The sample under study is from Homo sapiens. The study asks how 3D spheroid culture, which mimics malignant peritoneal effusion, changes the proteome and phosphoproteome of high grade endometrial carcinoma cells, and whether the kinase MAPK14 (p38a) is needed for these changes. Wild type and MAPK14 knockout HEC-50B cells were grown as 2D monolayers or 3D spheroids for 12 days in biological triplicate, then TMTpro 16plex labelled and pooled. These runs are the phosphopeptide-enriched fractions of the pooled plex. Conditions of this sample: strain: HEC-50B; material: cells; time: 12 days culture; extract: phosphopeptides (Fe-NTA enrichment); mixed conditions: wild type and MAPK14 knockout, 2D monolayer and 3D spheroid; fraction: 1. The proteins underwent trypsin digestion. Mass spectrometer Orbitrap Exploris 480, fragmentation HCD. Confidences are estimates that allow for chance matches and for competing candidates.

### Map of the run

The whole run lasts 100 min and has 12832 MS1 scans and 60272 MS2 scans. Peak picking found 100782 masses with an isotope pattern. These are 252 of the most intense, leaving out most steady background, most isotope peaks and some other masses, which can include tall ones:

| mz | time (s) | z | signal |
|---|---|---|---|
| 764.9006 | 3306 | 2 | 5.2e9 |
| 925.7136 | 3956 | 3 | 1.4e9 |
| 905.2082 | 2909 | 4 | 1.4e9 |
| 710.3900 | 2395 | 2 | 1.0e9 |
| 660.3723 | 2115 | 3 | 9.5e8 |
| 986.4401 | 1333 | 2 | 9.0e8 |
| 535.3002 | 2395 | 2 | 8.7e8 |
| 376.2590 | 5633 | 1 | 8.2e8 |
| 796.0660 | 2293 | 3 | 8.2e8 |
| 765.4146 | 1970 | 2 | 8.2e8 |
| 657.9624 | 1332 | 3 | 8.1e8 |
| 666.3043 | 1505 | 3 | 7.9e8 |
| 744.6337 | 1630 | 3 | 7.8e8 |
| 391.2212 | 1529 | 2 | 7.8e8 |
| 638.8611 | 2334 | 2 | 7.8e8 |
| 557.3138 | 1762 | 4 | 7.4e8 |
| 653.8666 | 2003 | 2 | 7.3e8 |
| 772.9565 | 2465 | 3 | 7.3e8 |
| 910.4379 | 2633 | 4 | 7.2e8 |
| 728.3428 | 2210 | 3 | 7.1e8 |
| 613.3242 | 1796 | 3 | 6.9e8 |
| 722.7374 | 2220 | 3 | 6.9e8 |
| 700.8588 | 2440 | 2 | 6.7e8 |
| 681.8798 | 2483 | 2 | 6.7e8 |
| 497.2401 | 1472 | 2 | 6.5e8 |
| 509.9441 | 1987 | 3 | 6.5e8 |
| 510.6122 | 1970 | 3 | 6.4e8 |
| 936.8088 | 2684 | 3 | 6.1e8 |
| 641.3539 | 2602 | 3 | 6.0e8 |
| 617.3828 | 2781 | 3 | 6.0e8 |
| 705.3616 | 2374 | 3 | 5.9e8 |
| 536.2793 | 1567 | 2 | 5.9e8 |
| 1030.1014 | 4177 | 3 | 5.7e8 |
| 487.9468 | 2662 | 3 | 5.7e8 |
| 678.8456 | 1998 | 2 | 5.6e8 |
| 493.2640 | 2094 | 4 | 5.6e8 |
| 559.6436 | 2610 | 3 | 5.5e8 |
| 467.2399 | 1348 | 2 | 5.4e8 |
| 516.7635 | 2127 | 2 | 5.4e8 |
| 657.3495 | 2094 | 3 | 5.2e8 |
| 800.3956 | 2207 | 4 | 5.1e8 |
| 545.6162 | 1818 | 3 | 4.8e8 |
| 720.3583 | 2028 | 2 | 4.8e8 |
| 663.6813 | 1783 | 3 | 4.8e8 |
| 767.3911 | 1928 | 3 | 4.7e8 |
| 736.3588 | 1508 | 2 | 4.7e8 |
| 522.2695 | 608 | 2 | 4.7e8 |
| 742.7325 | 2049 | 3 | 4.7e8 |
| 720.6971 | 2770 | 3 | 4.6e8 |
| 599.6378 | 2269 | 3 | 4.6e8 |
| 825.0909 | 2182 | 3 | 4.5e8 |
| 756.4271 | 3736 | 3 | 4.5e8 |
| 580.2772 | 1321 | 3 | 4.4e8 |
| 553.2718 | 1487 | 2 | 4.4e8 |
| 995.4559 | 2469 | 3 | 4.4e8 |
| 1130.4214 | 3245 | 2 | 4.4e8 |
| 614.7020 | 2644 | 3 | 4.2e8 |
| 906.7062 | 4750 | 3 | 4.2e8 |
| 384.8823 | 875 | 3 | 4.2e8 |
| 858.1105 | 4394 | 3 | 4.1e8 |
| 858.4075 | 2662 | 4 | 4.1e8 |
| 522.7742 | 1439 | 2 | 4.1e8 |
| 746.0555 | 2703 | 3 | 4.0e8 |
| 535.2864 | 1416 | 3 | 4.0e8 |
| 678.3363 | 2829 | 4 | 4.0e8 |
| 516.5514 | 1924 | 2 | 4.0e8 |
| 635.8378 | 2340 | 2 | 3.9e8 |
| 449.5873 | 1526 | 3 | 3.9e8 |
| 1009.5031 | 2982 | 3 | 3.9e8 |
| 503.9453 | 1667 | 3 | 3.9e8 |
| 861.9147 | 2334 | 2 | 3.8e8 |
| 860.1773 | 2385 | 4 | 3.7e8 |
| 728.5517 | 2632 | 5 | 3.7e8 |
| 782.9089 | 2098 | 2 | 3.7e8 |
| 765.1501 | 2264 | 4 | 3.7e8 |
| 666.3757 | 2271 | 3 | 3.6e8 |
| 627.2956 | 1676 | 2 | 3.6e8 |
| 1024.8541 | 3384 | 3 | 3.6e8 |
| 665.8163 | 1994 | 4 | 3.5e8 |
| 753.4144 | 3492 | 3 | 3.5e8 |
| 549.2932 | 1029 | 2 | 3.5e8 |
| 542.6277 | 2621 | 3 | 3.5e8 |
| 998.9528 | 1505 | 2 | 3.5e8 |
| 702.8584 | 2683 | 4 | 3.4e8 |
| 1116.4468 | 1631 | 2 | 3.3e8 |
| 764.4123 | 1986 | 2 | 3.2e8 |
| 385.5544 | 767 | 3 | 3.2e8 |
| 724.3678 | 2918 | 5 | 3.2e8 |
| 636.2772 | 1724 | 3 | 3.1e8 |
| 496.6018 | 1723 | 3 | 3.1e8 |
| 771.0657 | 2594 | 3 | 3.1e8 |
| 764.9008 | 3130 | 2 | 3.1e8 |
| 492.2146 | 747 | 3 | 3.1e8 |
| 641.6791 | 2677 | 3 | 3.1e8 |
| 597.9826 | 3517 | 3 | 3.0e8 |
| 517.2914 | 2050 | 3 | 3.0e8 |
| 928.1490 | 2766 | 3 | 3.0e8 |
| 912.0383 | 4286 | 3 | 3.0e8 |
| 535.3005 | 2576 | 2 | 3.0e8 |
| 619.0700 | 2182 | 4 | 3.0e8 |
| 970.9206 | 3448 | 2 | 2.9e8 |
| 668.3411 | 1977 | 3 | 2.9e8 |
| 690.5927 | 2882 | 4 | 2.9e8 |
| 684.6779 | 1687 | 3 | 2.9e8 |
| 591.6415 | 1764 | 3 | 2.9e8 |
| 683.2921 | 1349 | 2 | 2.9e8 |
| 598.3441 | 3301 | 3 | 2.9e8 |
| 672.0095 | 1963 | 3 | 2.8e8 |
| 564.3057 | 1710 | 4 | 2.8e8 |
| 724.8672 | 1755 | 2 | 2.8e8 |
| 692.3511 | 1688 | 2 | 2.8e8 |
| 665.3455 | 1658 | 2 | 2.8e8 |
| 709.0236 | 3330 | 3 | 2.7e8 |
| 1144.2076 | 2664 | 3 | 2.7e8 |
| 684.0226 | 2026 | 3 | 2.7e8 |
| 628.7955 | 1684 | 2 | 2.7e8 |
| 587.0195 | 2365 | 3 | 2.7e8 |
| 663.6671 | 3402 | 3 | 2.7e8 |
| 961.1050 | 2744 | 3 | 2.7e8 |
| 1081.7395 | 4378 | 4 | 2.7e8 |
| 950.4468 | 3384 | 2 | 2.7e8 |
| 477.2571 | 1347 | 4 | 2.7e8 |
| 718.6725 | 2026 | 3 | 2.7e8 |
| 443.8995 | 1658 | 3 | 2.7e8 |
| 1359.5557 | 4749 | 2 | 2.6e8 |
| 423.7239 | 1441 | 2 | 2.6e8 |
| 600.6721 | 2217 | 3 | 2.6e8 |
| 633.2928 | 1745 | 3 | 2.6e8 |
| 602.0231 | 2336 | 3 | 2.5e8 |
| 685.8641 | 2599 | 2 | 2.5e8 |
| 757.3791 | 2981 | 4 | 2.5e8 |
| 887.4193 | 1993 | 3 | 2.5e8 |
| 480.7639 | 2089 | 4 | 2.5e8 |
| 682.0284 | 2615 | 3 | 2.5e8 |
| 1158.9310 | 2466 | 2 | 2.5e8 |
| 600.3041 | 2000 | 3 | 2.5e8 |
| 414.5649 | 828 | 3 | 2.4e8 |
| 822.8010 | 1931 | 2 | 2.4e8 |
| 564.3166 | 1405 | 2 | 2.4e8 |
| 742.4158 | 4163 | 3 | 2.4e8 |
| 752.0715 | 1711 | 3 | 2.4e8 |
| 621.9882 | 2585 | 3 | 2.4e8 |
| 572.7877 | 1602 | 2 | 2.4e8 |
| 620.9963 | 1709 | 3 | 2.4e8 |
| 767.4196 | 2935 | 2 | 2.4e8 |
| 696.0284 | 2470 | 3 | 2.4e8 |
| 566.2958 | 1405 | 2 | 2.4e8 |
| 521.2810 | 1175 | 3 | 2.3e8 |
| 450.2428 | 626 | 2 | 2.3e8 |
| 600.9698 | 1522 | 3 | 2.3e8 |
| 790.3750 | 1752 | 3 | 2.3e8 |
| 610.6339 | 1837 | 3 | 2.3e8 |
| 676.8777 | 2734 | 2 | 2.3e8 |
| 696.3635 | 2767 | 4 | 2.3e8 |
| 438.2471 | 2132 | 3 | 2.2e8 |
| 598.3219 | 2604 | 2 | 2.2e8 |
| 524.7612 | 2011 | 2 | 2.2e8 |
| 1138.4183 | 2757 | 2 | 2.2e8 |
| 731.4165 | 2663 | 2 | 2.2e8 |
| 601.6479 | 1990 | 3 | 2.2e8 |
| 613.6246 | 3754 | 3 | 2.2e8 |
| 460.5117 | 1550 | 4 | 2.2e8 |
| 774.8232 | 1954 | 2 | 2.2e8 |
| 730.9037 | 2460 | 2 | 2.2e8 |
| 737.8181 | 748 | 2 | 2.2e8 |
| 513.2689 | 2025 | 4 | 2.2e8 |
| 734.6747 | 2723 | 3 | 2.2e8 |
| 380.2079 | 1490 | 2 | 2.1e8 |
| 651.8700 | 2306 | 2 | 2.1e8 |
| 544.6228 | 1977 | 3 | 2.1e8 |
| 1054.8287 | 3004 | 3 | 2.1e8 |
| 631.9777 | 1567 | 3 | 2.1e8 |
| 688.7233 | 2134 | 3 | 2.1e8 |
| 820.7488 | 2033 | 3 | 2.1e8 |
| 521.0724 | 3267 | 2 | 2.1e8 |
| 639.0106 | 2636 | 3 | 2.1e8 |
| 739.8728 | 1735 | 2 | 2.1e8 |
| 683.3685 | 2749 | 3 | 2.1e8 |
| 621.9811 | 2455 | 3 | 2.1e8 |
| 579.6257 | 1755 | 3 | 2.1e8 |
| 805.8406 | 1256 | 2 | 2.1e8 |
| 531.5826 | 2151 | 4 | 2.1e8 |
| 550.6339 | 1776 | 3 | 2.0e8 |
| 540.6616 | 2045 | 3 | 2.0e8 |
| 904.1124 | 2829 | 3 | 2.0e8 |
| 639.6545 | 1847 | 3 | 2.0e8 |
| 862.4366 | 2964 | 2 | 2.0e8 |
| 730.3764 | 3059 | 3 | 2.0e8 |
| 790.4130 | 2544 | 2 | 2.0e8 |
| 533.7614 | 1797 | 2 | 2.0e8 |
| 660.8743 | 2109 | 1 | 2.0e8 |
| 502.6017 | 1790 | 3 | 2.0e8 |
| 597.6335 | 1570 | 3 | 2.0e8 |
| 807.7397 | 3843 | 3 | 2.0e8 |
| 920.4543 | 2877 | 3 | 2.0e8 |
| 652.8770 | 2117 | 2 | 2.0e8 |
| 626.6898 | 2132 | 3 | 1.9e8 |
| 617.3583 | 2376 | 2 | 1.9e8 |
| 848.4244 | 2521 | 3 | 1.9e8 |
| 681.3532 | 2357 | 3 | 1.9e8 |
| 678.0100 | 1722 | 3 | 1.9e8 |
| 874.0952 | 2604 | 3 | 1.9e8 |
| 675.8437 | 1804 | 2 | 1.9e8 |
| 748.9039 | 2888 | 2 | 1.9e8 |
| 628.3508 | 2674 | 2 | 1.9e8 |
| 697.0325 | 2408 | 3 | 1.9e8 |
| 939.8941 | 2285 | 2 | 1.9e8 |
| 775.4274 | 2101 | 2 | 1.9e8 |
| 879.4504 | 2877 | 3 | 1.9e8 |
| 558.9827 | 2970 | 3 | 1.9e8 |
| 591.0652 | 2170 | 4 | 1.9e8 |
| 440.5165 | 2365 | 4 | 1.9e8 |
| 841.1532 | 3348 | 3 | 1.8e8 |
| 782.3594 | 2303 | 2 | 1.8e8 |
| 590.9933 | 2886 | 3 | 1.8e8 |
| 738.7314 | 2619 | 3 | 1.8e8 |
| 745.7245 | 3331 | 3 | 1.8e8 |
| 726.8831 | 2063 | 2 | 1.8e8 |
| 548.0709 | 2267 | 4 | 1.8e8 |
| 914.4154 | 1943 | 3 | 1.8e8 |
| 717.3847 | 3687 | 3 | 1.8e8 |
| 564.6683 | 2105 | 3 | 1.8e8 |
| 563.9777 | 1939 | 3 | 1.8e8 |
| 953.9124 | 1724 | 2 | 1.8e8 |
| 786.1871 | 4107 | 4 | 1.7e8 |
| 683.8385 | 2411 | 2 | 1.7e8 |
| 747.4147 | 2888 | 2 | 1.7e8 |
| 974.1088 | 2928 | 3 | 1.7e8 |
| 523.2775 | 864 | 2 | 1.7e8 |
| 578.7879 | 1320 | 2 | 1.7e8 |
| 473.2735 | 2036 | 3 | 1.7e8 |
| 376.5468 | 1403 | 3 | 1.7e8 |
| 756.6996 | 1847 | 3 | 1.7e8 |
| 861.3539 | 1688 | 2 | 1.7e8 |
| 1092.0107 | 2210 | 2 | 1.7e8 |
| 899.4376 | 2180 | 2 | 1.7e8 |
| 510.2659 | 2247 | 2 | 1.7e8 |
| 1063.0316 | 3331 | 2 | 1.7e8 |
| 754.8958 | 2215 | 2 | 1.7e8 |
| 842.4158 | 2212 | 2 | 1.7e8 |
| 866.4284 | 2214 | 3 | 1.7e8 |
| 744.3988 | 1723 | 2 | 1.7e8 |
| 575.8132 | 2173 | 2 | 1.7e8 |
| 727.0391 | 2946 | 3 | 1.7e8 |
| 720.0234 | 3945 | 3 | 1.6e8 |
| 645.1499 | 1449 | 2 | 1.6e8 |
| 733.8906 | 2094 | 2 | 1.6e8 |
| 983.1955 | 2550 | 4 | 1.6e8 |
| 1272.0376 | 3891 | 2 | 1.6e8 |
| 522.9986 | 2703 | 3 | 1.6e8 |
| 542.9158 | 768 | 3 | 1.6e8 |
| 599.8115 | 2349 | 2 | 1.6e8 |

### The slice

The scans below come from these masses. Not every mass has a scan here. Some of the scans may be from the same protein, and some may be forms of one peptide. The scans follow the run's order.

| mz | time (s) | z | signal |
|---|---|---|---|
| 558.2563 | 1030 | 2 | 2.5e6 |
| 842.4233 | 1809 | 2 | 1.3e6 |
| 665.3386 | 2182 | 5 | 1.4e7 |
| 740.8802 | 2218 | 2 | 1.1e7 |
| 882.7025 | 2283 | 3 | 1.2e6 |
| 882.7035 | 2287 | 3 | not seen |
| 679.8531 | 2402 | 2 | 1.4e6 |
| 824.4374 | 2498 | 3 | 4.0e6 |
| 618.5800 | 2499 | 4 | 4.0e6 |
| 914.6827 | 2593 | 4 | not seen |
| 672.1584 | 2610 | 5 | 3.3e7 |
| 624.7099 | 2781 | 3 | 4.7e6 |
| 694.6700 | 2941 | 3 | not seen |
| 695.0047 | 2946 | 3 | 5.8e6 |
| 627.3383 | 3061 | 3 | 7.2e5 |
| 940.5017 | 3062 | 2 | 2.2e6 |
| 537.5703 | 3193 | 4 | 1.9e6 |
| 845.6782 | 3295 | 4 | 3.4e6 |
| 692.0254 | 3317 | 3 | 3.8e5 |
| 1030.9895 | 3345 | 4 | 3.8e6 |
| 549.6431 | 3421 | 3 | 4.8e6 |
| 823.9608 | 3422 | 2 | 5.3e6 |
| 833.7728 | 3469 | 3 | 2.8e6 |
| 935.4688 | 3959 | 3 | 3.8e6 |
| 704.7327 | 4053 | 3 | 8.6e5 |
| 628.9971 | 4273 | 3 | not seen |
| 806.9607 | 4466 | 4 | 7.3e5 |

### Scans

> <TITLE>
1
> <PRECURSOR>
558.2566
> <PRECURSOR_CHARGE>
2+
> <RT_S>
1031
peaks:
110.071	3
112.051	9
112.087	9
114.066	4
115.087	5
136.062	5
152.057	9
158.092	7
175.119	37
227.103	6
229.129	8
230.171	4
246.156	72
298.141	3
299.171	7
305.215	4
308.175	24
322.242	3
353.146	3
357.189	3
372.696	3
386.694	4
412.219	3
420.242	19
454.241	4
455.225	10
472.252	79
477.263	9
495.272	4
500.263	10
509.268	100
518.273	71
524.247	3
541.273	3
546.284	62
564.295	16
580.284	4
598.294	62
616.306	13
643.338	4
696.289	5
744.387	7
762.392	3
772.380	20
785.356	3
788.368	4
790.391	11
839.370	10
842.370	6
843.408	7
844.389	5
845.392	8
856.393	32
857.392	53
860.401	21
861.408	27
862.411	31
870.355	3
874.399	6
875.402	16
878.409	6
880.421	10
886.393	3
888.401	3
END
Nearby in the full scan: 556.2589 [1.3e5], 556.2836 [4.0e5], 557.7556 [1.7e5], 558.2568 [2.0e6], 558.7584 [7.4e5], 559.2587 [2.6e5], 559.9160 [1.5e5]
Peak annotations:
mz,ion
175.119,y1
246.156,y2
472.252,y4
420.242,b1
477.263,b2
870.355,b5
158.092,y1-NH3
229.129,y2-NH3
357.189,y3-H2O
454.241,y4-H2O
455.225,y4-NH3
541.273,y5-H3PO4
598.294,y6-H3PO4
546.284,b3-H3PO4
643.338,b4-H3PO4
772.380,b5-H3PO4
509.268,precursor-H3PO4++
227.103,int PE
298.141,int PEA
112.087,imm. R-NH3
305.215,intact tag
Peptide call: [+304.2071]-DGS[+79.9663]PEAR, probable, 90%
Source protein: Diacylglycerol kinase zeta (DGKZ, Q13574)

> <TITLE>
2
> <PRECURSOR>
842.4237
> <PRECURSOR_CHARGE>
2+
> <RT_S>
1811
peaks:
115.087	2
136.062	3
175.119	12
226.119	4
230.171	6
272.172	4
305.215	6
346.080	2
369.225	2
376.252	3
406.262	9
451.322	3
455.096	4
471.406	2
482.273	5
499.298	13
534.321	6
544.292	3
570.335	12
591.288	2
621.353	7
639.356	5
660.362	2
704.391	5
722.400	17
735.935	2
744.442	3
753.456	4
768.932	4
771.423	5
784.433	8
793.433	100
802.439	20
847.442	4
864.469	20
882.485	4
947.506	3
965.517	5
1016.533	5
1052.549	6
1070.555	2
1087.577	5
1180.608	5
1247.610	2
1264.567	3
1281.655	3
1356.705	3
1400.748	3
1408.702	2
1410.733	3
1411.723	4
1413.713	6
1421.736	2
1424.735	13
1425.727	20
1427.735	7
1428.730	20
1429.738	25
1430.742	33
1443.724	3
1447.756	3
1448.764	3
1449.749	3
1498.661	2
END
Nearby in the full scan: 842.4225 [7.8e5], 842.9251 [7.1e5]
Peak annotations:
mz,ion
175.119,y1
499.298,y4
570.335,y5
406.262,b1
534.321,b2
621.353,b3
722.400,b4
947.506,b6
482.273,y4-NH3
639.356,y6-H3PO4
864.469,y8-H3PO4
965.517,y9-H3PO4
1052.549,y10-H3PO4
1180.608,y11-H3PO4
704.391,b4-H2O
1016.533,b7-H3PO4
1087.577,b8-H3PO4
793.433,precursor-H3PO4++
226.119,int PQ
305.215,intact tag
Peptide call: [+304.2071]-TQSTPQS[+79.9663]APQVR, secure, 99%
Source protein: Ras GTPase-activating protein nGAP (RASAL2, Q9UJF2)

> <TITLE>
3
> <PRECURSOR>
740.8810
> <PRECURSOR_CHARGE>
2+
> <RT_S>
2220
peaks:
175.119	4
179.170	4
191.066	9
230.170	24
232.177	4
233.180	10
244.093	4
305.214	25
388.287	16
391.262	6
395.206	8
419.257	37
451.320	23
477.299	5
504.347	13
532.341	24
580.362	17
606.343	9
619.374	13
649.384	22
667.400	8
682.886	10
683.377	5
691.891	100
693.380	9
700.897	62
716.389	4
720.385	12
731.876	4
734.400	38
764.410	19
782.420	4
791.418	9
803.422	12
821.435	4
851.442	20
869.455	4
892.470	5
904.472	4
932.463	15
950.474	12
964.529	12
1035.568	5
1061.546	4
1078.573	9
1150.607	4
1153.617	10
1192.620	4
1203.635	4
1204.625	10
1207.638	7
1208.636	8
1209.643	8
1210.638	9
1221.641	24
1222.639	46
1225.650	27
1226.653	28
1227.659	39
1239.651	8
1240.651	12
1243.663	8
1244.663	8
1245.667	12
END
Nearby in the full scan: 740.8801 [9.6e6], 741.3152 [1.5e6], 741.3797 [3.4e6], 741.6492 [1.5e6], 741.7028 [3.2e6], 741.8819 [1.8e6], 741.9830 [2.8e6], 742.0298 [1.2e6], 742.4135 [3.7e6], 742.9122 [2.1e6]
Peak annotations:
mz,ion
451.320,y1
580.362,y2
419.257,b1
532.341,b2
619.374,b3
734.400,b4
649.384,y3-H3PO4
764.410,y4-H3PO4
851.442,y5-H3PO4
964.529,y6-H3PO4
716.389,b4-H2O
803.422,b5-H3PO4
932.463,b6-H3PO4
391.262,a1
504.347,a2
691.891,precursor-H3PO4++
731.876,precursor-H2O++
305.214,intact tag
Peptide call: [+304.2071]-NLSDS[+79.9663]EK[+304.2071], secure, 99%
Source protein: Transcription factor A, mitochondrial (TFAM, Q00059)

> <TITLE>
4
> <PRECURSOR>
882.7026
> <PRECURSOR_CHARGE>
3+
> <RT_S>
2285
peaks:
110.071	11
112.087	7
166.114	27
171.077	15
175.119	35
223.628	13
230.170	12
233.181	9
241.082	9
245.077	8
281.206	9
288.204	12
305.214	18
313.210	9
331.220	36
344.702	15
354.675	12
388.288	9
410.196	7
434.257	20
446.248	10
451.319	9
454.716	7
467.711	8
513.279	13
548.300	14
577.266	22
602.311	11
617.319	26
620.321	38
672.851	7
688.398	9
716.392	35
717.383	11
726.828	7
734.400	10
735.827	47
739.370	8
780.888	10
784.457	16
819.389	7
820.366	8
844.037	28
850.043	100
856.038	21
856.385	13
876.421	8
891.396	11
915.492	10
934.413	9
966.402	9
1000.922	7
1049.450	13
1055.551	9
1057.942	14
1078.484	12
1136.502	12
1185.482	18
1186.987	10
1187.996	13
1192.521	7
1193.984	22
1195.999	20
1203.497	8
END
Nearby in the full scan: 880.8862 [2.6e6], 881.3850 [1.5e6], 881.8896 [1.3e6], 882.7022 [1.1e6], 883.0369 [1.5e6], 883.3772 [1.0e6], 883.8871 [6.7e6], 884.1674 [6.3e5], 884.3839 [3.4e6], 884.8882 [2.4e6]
Peak annotations:
mz,ion
175.119,y1
331.220,y2
166.114,y2++
446.248,y3
223.628,y3++
354.675,y5++
454.716,y7++
577.266,y10++
735.827,y13++
966.402,y17++
434.257,b1
548.300,b2
313.210,y2-H2O
820.366,y6-NH3
410.196,y6-H2O++
891.396,y7-NH3
1136.502,y10-NH3
726.828,y13-H2O++
1000.922,y18-H3PO4++
1057.942,y19-H3PO4++
617.319,b3-H3PO4
716.392,b4-H3PO4
876.421,b5-H3PO4
1078.484,b7-H3PO4
850.043,precursor-H3PO4+++
112.087,imm. R-NH3
305.214,intact tag
Peptide call: [+304.2071]-ENS[+79.9663]VC[+57.0215]SDTSESSAAEFDDRR, uncertain, 50% / [+304.2071]-ENSVC[+57.0215]S[+79.9663]DTSESSAAEFDDRR, uncertain, 45%
The doubt is over which residue is modified.
Source protein: Unconventional prefoldin RPB5 interactor 1 (URI1, O94763)

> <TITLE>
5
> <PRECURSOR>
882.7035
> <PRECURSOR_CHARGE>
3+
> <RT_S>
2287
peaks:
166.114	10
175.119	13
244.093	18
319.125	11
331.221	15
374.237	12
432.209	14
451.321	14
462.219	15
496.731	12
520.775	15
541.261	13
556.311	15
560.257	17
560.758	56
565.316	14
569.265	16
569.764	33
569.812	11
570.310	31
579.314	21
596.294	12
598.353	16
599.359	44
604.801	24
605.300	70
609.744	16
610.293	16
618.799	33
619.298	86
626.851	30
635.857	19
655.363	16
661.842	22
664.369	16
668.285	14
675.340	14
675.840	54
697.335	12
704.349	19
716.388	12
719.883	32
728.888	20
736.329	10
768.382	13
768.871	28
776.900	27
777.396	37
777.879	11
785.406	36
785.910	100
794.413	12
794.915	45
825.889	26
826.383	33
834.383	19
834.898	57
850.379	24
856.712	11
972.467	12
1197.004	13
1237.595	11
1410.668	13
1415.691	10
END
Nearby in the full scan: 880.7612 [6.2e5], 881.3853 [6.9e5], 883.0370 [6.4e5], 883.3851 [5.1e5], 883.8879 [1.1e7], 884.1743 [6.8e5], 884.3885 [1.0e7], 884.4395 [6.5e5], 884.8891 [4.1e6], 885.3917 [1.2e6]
Peak annotations:
mz,ion
175.119,y1
331.221,y2
166.114,y2++
716.388,b4-H3PO4
Peptide call: [+304.2071]-ENS[+79.9663]VC[+57.0215]SDTSESSAAEFDDRR, uncertain, 50% / [+304.2071]-ENSVC[+57.0215]S[+79.9663]DTSESSAAEFDDRR, outside chance, 5%
The doubt is over which residue is modified.
Source protein: Unconventional prefoldin RPB5 interactor 1 (URI1, O94763), if the peptide is right

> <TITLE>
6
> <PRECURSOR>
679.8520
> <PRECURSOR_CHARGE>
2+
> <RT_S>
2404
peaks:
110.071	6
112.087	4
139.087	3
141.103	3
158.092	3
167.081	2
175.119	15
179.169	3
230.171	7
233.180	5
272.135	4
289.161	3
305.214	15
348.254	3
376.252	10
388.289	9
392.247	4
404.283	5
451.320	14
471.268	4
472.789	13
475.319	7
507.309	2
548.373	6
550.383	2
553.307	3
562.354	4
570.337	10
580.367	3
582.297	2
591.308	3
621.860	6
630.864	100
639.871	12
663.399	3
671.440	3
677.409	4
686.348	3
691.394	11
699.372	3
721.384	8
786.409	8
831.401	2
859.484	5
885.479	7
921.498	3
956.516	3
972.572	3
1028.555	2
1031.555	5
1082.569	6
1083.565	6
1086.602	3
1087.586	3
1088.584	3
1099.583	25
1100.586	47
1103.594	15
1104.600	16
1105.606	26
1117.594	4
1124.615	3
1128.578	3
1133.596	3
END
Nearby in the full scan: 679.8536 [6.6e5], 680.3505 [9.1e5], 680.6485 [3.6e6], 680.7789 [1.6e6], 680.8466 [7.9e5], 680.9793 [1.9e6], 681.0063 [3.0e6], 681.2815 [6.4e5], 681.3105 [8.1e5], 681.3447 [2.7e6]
Peak annotations:
mz,ion
175.119,y1
289.161,y2
376.252,b1
475.319,b2
562.354,b3
691.394,b4
158.092,y1-NH3
272.135,y2-NH3
471.268,y4-H3PO4
570.337,y5-H3PO4
699.372,y6-H3PO4
786.409,y7-H3PO4
885.479,y8-H3PO4
859.484,b6-H3PO4
972.572,b7-H3PO4
1086.602,b8-H3PO4
348.254,a1
663.399,a4
630.864,precursor-H3PO4++
112.087,imm. R-NH3
305.214,intact tag
Peptide call: [+304.2071]-AVSEVS[+79.9663]INR, secure, 99%
Source protein: Disks large-associated protein 1 (DLGAP1, O14490)

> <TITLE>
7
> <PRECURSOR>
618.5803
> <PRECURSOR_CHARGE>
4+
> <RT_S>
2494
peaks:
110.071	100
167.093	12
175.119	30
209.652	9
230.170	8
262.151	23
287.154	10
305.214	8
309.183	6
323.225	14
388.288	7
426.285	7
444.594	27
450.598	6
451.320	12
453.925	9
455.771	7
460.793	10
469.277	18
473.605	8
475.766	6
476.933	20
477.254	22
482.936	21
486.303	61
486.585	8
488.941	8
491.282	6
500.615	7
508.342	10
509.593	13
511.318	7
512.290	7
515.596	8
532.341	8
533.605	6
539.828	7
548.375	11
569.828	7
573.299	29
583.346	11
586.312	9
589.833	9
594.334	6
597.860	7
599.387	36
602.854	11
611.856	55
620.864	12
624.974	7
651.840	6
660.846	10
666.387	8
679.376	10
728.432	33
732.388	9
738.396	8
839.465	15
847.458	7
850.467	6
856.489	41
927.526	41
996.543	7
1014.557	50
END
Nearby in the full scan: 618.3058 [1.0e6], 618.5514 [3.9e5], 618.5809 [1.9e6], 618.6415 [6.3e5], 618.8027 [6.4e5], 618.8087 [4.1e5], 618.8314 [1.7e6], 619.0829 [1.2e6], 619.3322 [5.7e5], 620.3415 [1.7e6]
Peak annotations:
mz,ion
175.119,y1
486.303,y4
599.387,y5
728.432,y6
856.489,y7
927.526,y8
1014.557,y9
426.285,b2++
660.846,b7++
486.585,b8+++
515.596,b9+++
624.974,b12+++
469.277,y4-NH3
839.465,y7-NH3
996.543,y9-H2O
460.793,b3-H3PO4++
511.318,b4-H3PO4++
539.828,b5-H3PO4++
583.346,b6-H3PO4++
611.856,b7-H3PO4++
651.840,b7-H2O++
110.071,imm. H
305.214,intact tag
Peptide call: [+304.2071]-K[+304.2071]NS[+79.9663]TGSGHSAQELPTIR, probable, 90% / [+304.2071]-K[+304.2071]NST[+79.9663]GSGHSAQELPTIR, outside chance, 5%
The doubt is over which residue is modified.
Source protein: Unconventional prefoldin RPB5 interactor 1 (URI1, O94763)

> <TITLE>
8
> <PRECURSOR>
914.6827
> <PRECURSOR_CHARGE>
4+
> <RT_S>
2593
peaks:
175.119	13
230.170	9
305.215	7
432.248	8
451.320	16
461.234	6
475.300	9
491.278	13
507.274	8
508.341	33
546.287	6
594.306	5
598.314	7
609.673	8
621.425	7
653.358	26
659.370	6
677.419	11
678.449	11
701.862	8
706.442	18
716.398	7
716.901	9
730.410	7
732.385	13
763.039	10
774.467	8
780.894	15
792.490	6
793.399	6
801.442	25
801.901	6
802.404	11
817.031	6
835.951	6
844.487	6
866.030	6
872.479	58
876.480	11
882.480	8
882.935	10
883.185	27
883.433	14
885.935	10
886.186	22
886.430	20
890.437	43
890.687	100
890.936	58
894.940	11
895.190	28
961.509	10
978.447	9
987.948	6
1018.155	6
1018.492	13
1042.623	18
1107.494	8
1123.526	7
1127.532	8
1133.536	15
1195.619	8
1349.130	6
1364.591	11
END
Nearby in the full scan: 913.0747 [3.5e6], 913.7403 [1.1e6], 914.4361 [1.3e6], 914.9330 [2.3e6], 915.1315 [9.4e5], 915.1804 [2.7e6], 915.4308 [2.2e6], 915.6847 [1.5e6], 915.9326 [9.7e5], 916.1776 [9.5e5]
Peak annotations:
mz,ion
451.320,y1
508.341,y2
621.425,y3
792.490,y5
1042.623,y7
801.901,y11++
883.433,y12++
793.399,y11-NH3++
305.215,intact tag
Peptide call: [+42.0106]-MAAHVGASRTPQEVM[+15.9949]EHYVSMY[+79.9663]IHGNLGK[+304.2071], outside chance, 30% / [+42.0106]-M[+15.9949]AAHVGASRTPQEVMEHYVS[+79.9663]MYIHGNLGK[+304.2071], outside chance, 20% / [+42.0106]-MAAHVGASRTPQEVM[+15.9949]EHYVS[+79.9663]MYIHGNLGK[+304.2071], outside chance, 20% / [+42.0106]-MAAHVGASRTPQEVM[+15.9949]EHY[+79.9663]VSMYIHGNLGK[+304.2071], outside chance, 10%
The doubt is over which residue is modified.
Source protein: Transcriptional adapter 2-beta (TADA2B, Q86TJ2), if the peptide is right

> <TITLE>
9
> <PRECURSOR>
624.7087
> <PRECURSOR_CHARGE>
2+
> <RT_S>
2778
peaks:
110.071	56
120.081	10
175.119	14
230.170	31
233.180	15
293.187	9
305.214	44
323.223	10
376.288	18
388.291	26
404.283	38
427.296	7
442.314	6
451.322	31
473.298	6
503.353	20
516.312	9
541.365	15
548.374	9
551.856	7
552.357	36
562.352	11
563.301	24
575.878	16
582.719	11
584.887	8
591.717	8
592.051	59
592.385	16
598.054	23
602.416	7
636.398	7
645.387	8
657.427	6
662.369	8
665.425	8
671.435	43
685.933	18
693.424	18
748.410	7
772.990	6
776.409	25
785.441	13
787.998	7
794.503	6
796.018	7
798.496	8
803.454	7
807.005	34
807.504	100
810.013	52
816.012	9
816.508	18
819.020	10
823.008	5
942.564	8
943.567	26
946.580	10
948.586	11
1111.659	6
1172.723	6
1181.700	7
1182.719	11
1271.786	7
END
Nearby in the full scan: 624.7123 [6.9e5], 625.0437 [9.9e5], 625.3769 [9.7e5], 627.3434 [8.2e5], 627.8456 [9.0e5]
Peak annotations: no ion series assigned
Peptide call: unidentified

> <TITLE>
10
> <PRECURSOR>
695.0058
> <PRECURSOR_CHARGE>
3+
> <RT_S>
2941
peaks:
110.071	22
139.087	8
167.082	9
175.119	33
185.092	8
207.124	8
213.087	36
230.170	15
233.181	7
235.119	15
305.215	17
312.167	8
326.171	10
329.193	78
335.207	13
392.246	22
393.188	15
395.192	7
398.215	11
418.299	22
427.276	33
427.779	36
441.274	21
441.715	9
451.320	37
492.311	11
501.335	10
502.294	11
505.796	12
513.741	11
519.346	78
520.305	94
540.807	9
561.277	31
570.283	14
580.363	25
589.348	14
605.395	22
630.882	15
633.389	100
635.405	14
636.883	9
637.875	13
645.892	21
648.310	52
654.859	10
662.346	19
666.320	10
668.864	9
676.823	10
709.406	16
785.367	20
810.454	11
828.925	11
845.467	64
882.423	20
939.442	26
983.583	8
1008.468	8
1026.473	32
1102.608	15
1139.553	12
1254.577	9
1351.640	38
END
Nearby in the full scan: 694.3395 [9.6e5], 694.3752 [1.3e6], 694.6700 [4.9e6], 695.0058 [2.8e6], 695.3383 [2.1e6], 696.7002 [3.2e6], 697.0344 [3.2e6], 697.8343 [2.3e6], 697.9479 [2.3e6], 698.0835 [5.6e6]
Peak annotations:
mz,ion
175.119,y1
329.193,y3
392.246,b1
520.305,b2
633.389,b3
845.467,b5
1102.608,b8
668.864,b10++
312.167,y3-NH3
398.215,y4-H3PO4
561.277,y5-H3PO4
648.310,y6-H3PO4
785.367,y7-H3PO4
393.188,y7-H3PO4++
882.423,y8-H3PO4
441.715,y8-H3PO4++
939.442,y9-H3PO4
1026.473,y10-H3PO4
513.741,y10-H3PO4++
1139.553,y11-H3PO4
570.283,y11-H3PO4++
1254.577,y12-H3PO4
1351.640,y13-H3PO4
502.294,b2-H2O
492.311,a2
605.395,a3
185.092,int PD-CO
207.124,int PH-CO
213.087,int PD
235.119,int PH
326.171,int LPD
110.071,imm. H
305.215,intact tag
Peptide call: [+304.2071]-SQLPDLSGPHSYS[+79.9663]PGR selected as M+1, probable, 90%
Source protein: Ankyrin repeat and LEM domain-containing protein 2 (ANKLE2, Q86XL3)

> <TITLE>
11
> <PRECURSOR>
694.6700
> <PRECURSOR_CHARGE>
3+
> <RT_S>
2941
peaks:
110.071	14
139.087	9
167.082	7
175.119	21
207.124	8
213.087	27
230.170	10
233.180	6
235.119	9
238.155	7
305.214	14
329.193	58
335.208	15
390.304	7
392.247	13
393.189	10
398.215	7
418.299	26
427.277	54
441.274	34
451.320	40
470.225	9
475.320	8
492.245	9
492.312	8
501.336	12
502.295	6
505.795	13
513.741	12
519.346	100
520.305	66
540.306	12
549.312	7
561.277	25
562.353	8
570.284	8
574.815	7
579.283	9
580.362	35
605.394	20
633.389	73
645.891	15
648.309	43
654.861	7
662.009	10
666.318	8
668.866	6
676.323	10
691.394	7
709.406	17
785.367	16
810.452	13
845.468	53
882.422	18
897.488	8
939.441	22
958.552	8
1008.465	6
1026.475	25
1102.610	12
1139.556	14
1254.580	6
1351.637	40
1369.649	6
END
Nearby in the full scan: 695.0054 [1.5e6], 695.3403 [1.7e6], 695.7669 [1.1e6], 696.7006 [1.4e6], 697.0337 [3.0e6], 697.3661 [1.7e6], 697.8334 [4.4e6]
Peak annotations:
mz,ion
175.119,y1
329.193,y3
392.247,b1
520.305,b2
633.389,b3
845.468,b5
958.552,b6
1102.610,b8
668.866,b10++
398.215,y4-H3PO4
561.277,y5-H3PO4
648.309,y6-H3PO4
785.367,y7-H3PO4
393.189,y7-H3PO4++
882.422,y8-H3PO4
939.441,y9-H3PO4
470.225,y9-H3PO4++
1026.475,y10-H3PO4
513.741,y10-H3PO4++
1139.556,y11-H3PO4
570.284,y11-H3PO4++
1254.580,y12-H3PO4
1351.637,y13-H3PO4
676.323,y13-H3PO4++
502.295,b2-H2O
492.312,a2
605.394,a3
662.009,precursor-H3PO4+++
207.124,int PH-CO
213.087,int PD
235.119,int PH
110.071,imm. H
305.214,intact tag
Peptide call: [+304.2071]-SQLPDLSGPHSYS[+79.9663]PGR, secure, 98%
Source protein: Ankyrin repeat and LEM domain-containing protein 2 (ANKLE2, Q86XL3)

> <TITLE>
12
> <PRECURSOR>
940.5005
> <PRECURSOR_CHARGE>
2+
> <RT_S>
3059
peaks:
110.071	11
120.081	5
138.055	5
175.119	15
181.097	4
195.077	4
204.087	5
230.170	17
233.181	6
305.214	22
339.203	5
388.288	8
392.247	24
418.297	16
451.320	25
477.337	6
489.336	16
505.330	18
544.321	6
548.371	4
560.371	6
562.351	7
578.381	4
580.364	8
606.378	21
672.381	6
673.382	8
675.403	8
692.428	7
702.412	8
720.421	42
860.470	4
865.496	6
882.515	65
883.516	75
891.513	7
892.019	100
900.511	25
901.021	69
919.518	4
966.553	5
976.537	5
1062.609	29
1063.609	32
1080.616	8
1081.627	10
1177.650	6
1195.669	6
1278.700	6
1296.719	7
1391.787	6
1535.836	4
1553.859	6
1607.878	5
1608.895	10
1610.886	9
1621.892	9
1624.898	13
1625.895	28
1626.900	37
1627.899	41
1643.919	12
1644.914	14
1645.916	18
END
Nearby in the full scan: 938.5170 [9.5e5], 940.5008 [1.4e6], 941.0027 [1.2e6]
Peak annotations:
mz,ion
175.119,y1
544.321,y4
672.381,y5
882.515,y7
392.247,b1
505.330,b2
606.378,b3
720.421,b4
865.496,y7-NH3
1062.609,y9-H3PO4
702.412,b4-H2O
900.511,b6-H3PO4
477.337,a2
578.381,a3
692.428,a4
891.513,precursor-H3PO4++
339.203,int PIQ
305.214,intact tag
1063.609,y9-H3PO4 13C
Peptide call: [+304.2071]-SLTNPT[+79.9663]PIQQQLR, secure, 99%
Source protein: Ras GTPase-activating protein nGAP (RASAL2, Q9UJF2)

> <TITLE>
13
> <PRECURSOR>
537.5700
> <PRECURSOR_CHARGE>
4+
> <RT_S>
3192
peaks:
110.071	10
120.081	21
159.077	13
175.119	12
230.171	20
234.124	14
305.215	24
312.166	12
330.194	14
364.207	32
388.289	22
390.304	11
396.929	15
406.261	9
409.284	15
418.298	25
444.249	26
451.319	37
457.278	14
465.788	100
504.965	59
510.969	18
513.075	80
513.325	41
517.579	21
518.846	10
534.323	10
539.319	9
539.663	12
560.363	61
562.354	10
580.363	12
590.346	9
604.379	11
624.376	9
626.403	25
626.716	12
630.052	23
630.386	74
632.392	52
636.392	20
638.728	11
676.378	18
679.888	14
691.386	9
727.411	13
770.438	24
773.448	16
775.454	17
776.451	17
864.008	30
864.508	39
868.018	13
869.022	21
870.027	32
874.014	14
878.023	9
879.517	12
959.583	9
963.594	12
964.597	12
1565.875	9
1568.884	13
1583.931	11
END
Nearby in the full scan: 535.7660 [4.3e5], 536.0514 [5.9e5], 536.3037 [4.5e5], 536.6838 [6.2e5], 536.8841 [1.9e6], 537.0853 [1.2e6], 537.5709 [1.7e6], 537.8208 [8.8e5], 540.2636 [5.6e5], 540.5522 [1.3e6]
Peak annotations:
mz,ion
451.319,y1
580.363,y2
465.788,y5++
418.298,b1
604.379,b2
518.846,b3++
562.354,y2-H2O
457.278,y5-NH3++
560.363,b4-H3PO4++
775.454,b7-H2O++
390.304,a1
513.075,precursor-H3PO4++++
305.215,intact tag
513.325,precursor-H3PO4++++ 13C
Peptide call: [+304.2071]-LWK[+304.2071]T[+79.9663]PPREK[+304.2071], secure, 99%
Source protein: Ankyrin repeat and LEM domain-containing protein 2 (ANKLE2, Q86XL3)

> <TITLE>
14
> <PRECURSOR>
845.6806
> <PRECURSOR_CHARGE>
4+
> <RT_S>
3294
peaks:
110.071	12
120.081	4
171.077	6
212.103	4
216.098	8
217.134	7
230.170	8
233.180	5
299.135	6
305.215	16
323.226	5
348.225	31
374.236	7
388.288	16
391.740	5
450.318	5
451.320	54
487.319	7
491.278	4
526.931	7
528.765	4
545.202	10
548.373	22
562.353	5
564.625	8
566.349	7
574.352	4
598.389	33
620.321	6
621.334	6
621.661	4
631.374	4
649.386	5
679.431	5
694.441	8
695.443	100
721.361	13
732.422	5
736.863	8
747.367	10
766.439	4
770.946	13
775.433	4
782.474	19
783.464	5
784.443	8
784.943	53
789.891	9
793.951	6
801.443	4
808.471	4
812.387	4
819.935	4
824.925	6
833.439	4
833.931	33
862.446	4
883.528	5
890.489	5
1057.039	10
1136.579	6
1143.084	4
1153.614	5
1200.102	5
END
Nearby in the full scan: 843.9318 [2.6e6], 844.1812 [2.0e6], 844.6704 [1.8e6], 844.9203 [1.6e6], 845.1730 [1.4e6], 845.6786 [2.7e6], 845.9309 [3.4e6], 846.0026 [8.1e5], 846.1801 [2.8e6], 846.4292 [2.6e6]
Peak annotations:
mz,ion
451.320,y1
598.389,y2
695.443,y3
348.225,y3++
782.474,y4
391.740,y4++
883.528,y5
833.931,b10++
487.319,b2-H3PO4
574.352,b3-H3PO4
631.374,b4-H3PO4
732.422,b5-H3PO4
812.387,b5-H2O
1136.579,b9-H3PO4
784.943,b10-H3PO4++
824.925,b10-H2O++
890.489,b12-H3PO4++
1057.039,b15-H3PO4++
1143.084,b17-H3PO4++
1200.102,b18-H3PO4++
212.103,int PN
216.098,int NT
299.135,int PNS
545.202,int PNSMD
562.353,int EK[+304.2071]
649.386,int SEK[+304.2071]
120.081,imm. F
305.215,intact tag
Peptide call: [+304.2071]-S[+79.9663]ISGTSTSEK[+304.2071]PNSMDTANTSPFK[+304.2071], favoured, 70% / [+304.2071]-SIS[+79.9663]GTSTSEK[+304.2071]PNSMDTANTSPFK[+304.2071], outside chance, 10% / [+304.2071]-SISGT[+79.9663]STSEK[+304.2071]PNSMDTANTSPFK[+304.2071], outside chance, 5%
The doubt is over which residue is modified.
Source protein: Ras GTPase-activating protein nGAP (RASAL2, Q9UJF2)

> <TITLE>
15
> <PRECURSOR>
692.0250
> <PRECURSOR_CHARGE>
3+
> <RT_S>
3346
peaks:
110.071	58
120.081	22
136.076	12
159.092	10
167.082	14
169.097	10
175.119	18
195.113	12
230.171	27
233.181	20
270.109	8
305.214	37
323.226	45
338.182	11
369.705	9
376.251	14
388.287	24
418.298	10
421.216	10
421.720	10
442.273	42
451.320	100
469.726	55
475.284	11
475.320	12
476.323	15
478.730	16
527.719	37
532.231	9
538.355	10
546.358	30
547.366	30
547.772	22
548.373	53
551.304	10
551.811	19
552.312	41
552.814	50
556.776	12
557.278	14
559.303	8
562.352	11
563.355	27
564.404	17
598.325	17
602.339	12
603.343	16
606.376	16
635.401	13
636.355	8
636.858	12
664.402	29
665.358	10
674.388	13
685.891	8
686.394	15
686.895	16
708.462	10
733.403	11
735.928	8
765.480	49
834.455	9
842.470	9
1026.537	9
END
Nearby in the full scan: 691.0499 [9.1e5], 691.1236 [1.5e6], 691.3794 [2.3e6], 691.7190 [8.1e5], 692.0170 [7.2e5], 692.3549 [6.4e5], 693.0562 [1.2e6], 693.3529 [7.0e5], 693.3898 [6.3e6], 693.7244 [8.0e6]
Peak annotations:
mz,ion
451.320,y1
564.404,y2
708.462,y4
765.480,y5
442.273,b1
527.719,b6++
598.325,b3-H3PO4
421.216,b5-H3PO4++
478.730,b6-H3PO4++
556.776,b8-H3PO4++
110.071,imm. H
159.092,imm. W
305.214,intact tag
421.720,b5-H3PO4++ 13C
557.278,b8-H3PO4++ 13C
Peptide call: [+304.2071]-HSS[+79.9663]WGDVGVGGSLK[+304.2071], favoured, 70% / [+304.2071]-HS[+79.9663]SWGDVGVGGSLK[+304.2071], outside chance, 30%
The doubt is over which residue is modified.
Source protein: Starch-binding domain-containing protein 1 (STBD1, O95210)

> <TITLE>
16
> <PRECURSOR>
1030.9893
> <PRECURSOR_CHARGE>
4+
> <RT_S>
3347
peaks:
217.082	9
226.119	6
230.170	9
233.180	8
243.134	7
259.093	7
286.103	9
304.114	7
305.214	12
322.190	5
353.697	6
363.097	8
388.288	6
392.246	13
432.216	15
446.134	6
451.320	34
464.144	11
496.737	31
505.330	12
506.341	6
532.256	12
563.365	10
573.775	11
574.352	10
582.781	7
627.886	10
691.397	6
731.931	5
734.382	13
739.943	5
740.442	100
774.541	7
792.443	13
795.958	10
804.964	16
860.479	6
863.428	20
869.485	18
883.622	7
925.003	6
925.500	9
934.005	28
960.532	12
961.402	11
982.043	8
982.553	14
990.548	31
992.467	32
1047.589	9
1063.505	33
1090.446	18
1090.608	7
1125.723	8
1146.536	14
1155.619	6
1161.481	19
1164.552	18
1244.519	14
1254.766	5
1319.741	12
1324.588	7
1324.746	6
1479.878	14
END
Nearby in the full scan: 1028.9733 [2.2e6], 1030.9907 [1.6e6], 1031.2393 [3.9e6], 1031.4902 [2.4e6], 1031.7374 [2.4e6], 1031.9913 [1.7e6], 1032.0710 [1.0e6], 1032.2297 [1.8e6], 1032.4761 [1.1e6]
Peak annotations:
mz,ion
451.320,y1
883.622,y2
506.341,y3++
1125.723,y4
563.365,y4++
1254.766,y5
627.886,y5++
1479.878,y7
740.442,y7++
804.964,y8++
869.485,y9++
934.005,y10++
990.548,y11++
1090.608,y13++
392.246,b1
505.330,b2
961.402,b5
1090.446,b6
1161.481,b7
731.931,y7-NH3++
795.958,y8-H2O++
860.479,y9-H2O++
925.003,y10-H2O++
925.500,y10-NH3++
982.043,y11-NH3++
574.352,b3-H3PO4
734.382,b4-H3PO4
863.428,b5-H3PO4
992.467,b6-H3PO4
1063.505,b7-H3PO4
1164.552,b8-H3PO4
1244.519,b8-H2O
1324.588,b9-H3PO4
217.082,int DT
226.119,int PQ
243.134,int LE
259.093,int EE
286.103,int SDT-H2O
304.114,int SDT
363.097,int C[+57.0215]SD
464.144,int TC[+57.0215]SD
305.214,intact tag
982.553,y11-NH3++ 13C
Peptide call: [+304.2071]-SIS[+79.9663]C[+57.0215]EEATC[+57.0215]SDTSESILEEEPQENQK[+304.2071]K[+304.2071], secure, 99%
Source protein: Unconventional prefoldin RPB5 interactor 1 (URI1, O94763)

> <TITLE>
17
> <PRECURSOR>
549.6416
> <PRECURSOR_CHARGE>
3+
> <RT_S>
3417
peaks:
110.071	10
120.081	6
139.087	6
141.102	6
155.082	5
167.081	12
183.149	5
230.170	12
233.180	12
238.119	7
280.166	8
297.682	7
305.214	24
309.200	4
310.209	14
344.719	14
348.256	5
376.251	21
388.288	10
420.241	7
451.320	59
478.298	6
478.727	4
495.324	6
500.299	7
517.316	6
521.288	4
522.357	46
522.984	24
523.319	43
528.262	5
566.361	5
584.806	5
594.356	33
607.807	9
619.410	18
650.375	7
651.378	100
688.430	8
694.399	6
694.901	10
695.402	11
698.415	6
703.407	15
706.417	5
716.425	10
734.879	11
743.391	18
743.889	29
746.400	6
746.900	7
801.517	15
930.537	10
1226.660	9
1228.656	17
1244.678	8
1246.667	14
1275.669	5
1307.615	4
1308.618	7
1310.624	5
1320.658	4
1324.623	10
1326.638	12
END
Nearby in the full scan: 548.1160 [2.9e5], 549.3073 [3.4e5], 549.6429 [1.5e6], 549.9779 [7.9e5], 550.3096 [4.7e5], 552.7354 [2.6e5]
Peak annotations:
mz,ion
451.320,y1
522.357,y2
619.410,y3
310.209,y3++
376.251,b1
523.319,b2
594.356,b3
651.378,b4
688.430,y4-H3PO4
344.719,y4-H3PO4++
801.517,y5-H3PO4
478.298,y7-H3PO4++
930.537,b7-H3PO4
348.256,a1
495.324,a2
566.361,a3
155.082,int GP
120.081,imm. F
305.214,intact tag
Peptide call: [+304.2071]-AFAGPLS[+79.9663]PAK[+304.2071], secure, 99%
Source protein: Ankyrin repeat and LEM domain-containing protein 2 (ANKLE2, Q86XL3)

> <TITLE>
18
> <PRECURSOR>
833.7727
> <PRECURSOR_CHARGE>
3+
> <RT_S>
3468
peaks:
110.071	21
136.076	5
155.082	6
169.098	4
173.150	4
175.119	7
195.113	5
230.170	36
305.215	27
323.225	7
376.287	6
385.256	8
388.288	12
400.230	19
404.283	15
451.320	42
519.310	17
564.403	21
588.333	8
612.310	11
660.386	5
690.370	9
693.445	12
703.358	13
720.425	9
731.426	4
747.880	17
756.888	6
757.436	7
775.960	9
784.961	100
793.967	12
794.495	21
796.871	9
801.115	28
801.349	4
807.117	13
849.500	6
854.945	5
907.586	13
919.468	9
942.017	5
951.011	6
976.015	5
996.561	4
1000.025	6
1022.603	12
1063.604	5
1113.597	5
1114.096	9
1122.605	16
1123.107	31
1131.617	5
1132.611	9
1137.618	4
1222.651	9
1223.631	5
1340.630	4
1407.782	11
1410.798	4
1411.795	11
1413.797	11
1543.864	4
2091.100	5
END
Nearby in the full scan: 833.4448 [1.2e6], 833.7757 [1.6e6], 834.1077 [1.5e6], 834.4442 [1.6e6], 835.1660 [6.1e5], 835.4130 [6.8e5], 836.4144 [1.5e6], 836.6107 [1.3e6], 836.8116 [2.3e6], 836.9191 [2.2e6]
Peak annotations:
mz,ion
451.320,y1
564.403,y2
693.445,y3
794.495,y4
907.586,y5
1022.603,y6
404.283,b1
519.310,b2
796.871,b8++
942.017,y11-H3PO4++
588.333,b3-H3PO4
703.358,b4-H3PO4
690.370,b7-H3PO4++
747.880,b8-H3PO4++
854.945,b10-H3PO4++
919.468,b11-H3PO4++
976.015,b12-H3PO4++
376.287,a1
801.115,precursor-H3PO4+++
305.215,intact tag
Peptide call: [+304.2071]-VDS[+79.9663]DK[+304.2071]EDDITELK[+304.2071], secure, 99%
Source protein: Rap1 GTPase-GDP dissociation stimulator 1 (RAP1GDS1, P52306)

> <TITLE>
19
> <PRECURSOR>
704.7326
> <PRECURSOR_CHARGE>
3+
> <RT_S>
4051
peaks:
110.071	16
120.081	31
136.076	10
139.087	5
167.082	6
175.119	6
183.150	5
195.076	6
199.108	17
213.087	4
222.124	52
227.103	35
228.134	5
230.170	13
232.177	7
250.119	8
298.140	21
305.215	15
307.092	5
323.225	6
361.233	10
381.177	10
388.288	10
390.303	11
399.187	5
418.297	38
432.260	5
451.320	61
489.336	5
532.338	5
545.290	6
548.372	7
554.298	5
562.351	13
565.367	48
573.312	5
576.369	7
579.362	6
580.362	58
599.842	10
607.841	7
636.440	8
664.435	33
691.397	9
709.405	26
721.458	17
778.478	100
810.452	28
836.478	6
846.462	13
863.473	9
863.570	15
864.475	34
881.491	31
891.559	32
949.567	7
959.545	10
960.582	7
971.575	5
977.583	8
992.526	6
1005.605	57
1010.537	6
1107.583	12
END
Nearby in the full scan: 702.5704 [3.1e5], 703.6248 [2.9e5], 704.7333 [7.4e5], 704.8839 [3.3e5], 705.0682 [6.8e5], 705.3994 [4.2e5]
Peak annotations:
mz,ion
451.320,y1
580.362,y2
709.405,y3
810.452,y4
881.491,y5
1010.537,y6
1107.583,y7
554.298,y7++
418.297,b1
565.367,b2
664.435,b3
721.458,b4
778.478,b5
891.559,b6
1005.605,b7
562.351,y2-H2O
691.397,y3-H2O
863.473,y5-H2O
992.526,y6-H2O
545.290,y7-H2O++
390.303,a1
636.440,a3
863.570,a6
199.108,int PE-CO
227.103,int PE
228.134,int LN
298.140,int PEA
399.187,int PEAT
120.081,imm. F
305.215,intact tag
Peptide call: [+304.2071]-IFVGGLNPEATEEK[+304.2071], secure, 99%
Source protein: Isoform 3 of Heterogeneous nuclear ribonucleoprotein A/B (HNRNPAB, Q99729-3) (or a close relative)

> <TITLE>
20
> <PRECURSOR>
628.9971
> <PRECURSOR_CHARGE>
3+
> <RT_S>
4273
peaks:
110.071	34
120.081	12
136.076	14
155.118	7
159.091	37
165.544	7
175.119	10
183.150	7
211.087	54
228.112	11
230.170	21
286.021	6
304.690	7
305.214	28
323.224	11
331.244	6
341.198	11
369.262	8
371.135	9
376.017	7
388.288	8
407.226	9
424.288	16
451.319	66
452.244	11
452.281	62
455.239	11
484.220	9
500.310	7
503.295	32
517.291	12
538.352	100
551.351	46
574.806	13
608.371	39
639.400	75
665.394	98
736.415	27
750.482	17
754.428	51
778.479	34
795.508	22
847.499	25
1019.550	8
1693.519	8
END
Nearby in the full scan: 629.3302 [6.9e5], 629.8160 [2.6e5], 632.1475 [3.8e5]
Peak annotations:
mz,ion
451.319,y1
538.352,y2
639.400,y3
754.428,y4
452.281,b1
551.351,b2
608.371,b3
665.394,b4
778.479,b5
736.415,y4-H2O
847.499,b6-H3PO4
424.288,a1
750.482,a5
120.081,imm. F
159.091,imm. W
305.214,intact tag
Peptide call: [+304.2071]-FVGGLS[+79.9663]WDTSK[+304.2071], secure, 99%
Source protein: Isoform 3 of Heterogeneous nuclear ribonucleoprotein A/B (HNRNPAB, Q99729-3) (or a close relative)

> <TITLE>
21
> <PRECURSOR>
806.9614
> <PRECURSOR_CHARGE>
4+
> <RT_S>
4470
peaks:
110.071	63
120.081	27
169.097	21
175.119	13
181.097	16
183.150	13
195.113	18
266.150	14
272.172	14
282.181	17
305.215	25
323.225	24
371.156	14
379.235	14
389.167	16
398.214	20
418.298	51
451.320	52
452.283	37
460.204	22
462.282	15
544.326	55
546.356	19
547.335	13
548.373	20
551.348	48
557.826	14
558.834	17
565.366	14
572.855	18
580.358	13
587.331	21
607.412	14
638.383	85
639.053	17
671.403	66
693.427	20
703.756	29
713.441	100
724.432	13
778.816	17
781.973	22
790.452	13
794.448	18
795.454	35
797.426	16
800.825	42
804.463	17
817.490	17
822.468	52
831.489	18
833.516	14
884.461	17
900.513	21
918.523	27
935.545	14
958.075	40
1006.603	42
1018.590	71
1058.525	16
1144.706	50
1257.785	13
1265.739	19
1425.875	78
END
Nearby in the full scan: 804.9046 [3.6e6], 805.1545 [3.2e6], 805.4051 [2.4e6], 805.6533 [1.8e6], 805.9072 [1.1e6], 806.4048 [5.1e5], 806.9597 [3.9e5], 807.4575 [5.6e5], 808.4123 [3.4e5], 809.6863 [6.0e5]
Peak annotations:
mz,ion
451.320,y1
833.516,y4
1144.706,y7
572.855,y7++
1257.785,y8
1425.875,y10
713.441,y10++
781.973,y11++
817.490,y12++
958.075,y15++
639.053,y15+++
1006.603,y16++
671.403,y16+++
703.756,y17+++
452.283,b1
551.348,b2
638.383,b3
822.468,b5
935.545,b6
804.463,b5-H2O
1018.590,b7-H3PO4
169.097,int PA
195.113,int PP
266.150,int PPA
282.181,int PAI
379.235,int PPAI
587.331,int PPAIAH
110.071,imm. H
120.081,imm. F
305.215,intact tag
Peptide call: [+304.2071]-FVSPSLT[+79.9663]PPPAIAHPALPTIPERK[+304.2071], secure, 98%
Source protein: Unconventional prefoldin RPB5 interactor 1 (URI1, O94763)

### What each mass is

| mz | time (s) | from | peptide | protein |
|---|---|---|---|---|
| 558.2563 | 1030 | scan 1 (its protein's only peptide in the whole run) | [+304.2071]-DGS[+79.9663]PEAR | DGKZ (rests on one peptide) |
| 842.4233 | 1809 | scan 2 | [+304.2071]-TQSTPQS[+79.9663]APQVR | RASAL2 |
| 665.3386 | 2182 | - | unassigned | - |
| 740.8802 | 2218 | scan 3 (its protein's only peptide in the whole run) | [+304.2071]-NLSDS[+79.9663]EK[+304.2071] | TFAM (rests on one peptide) |
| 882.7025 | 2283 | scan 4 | [+304.2071]-ENS[+79.9663]VC[+57.0215]SDTSESSAAEFDDRR (site uncertain) | URI1 |
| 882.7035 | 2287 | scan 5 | [+304.2071]-ENS[+79.9663]VC[+57.0215]SDTSESSAAEFDDRR (uncertain) | URI1, if the peptide is right |
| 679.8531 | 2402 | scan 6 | [+304.2071]-AVSEVS[+79.9663]INR | DLGAP1 |
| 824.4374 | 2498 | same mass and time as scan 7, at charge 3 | [+304.2071]-K[+304.2071]NS[+79.9663]TGSGHSAQELPTIR (site uncertain) | URI1 |
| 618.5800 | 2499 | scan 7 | [+304.2071]-K[+304.2071]NS[+79.9663]TGSGHSAQELPTIR (site uncertain) | URI1 |
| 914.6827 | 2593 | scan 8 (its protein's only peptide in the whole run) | [+42.0106]-MAAHVGASRTPQEVM[+15.9949]EHYVSMY[+79.9663]IHGNLGK[+304.2071] (only a guess) | TADA2B, if the peptide is right (rests on one peptide) |
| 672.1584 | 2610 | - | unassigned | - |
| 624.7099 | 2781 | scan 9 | unassigned | - |
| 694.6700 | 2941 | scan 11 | [+304.2071]-SQLPDLSGPHSYS[+79.9663]PGR | ANKLE2 |
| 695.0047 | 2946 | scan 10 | [+304.2071]-SQLPDLSGPHSYS[+79.9663]PGR selected as M+1 | ANKLE2 |
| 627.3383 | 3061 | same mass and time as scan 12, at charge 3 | [+304.2071]-SLTNPT[+79.9663]PIQQQLR | RASAL2 |
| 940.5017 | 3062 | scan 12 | [+304.2071]-SLTNPT[+79.9663]PIQQQLR | RASAL2 |
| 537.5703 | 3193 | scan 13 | [+304.2071]-LWK[+304.2071]T[+79.9663]PPREK[+304.2071] | ANKLE2 |
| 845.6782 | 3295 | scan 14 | [+304.2071]-S[+79.9663]ISGTSTSEK[+304.2071]PNSMDTANTSPFK[+304.2071] (site uncertain) | RASAL2 |
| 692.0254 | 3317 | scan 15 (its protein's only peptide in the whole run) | [+304.2071]-HSS[+79.9663]WGDVGVGGSLK[+304.2071] (site uncertain) | STBD1 (rests on one peptide) |
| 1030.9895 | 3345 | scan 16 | [+304.2071]-SIS[+79.9663]C[+57.0215]EEATC[+57.0215]SDTSESILEEEPQENQK[+304.2071]K[+304.2071] | URI1 |
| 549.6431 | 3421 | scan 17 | [+304.2071]-AFAGPLS[+79.9663]PAK[+304.2071] | ANKLE2 |
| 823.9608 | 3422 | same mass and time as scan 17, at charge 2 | [+304.2071]-AFAGPLS[+79.9663]PAK[+304.2071] | ANKLE2 |
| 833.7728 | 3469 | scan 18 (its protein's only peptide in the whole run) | [+304.2071]-VDS[+79.9663]DK[+304.2071]EDDITELK[+304.2071] | RAP1GDS1 (rests on one peptide) |
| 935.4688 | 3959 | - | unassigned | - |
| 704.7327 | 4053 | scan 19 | [+304.2071]-IFVGGLNPEATEEK[+304.2071] | HNRNPAB (or a close relative) |
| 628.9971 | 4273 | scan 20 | [+304.2071]-FVGGLS[+79.9663]WDTSK[+304.2071] | HNRNPAB (or a close relative) |
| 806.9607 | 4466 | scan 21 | [+304.2071]-FVSPSLT[+79.9663]PPPAIAHPALPTIPERK[+304.2071] | URI1 |

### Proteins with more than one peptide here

- Scans 2, 12 and 14: 3 peptides of Ras GTPase-activating protein nGAP (RASAL2, Q9UJF2). These scans cover residues 16-38, 615-627 and 752-763 of its 1139 residues.
- Scans 4, 7, 16 and 21: 4 peptides of Unconventional prefoldin RPB5 interactor 1 (URI1, O94763). These scans cover residues 370-386, 416-435, 440-466 and 486-509 of its 535 residues. Scan 5 may belong here too.
- Scans 10, 11, 13 and 17: 3 peptides of Ankyrin repeat and LEM domain-containing protein 2 (ANKLE2, Q86XL3). These scans cover residues 522-531, 538-546 and 884-899 of its 938 residues.
- Scans 19 and 20: 2 peptides of Isoform 3 of Heterogeneous nuclear ribonucleoprotein A/B (HNRNPAB, Q99729-3). These scans cover residues 73-83 and 156-169 of its 285 residues. Each could also come from a close relative.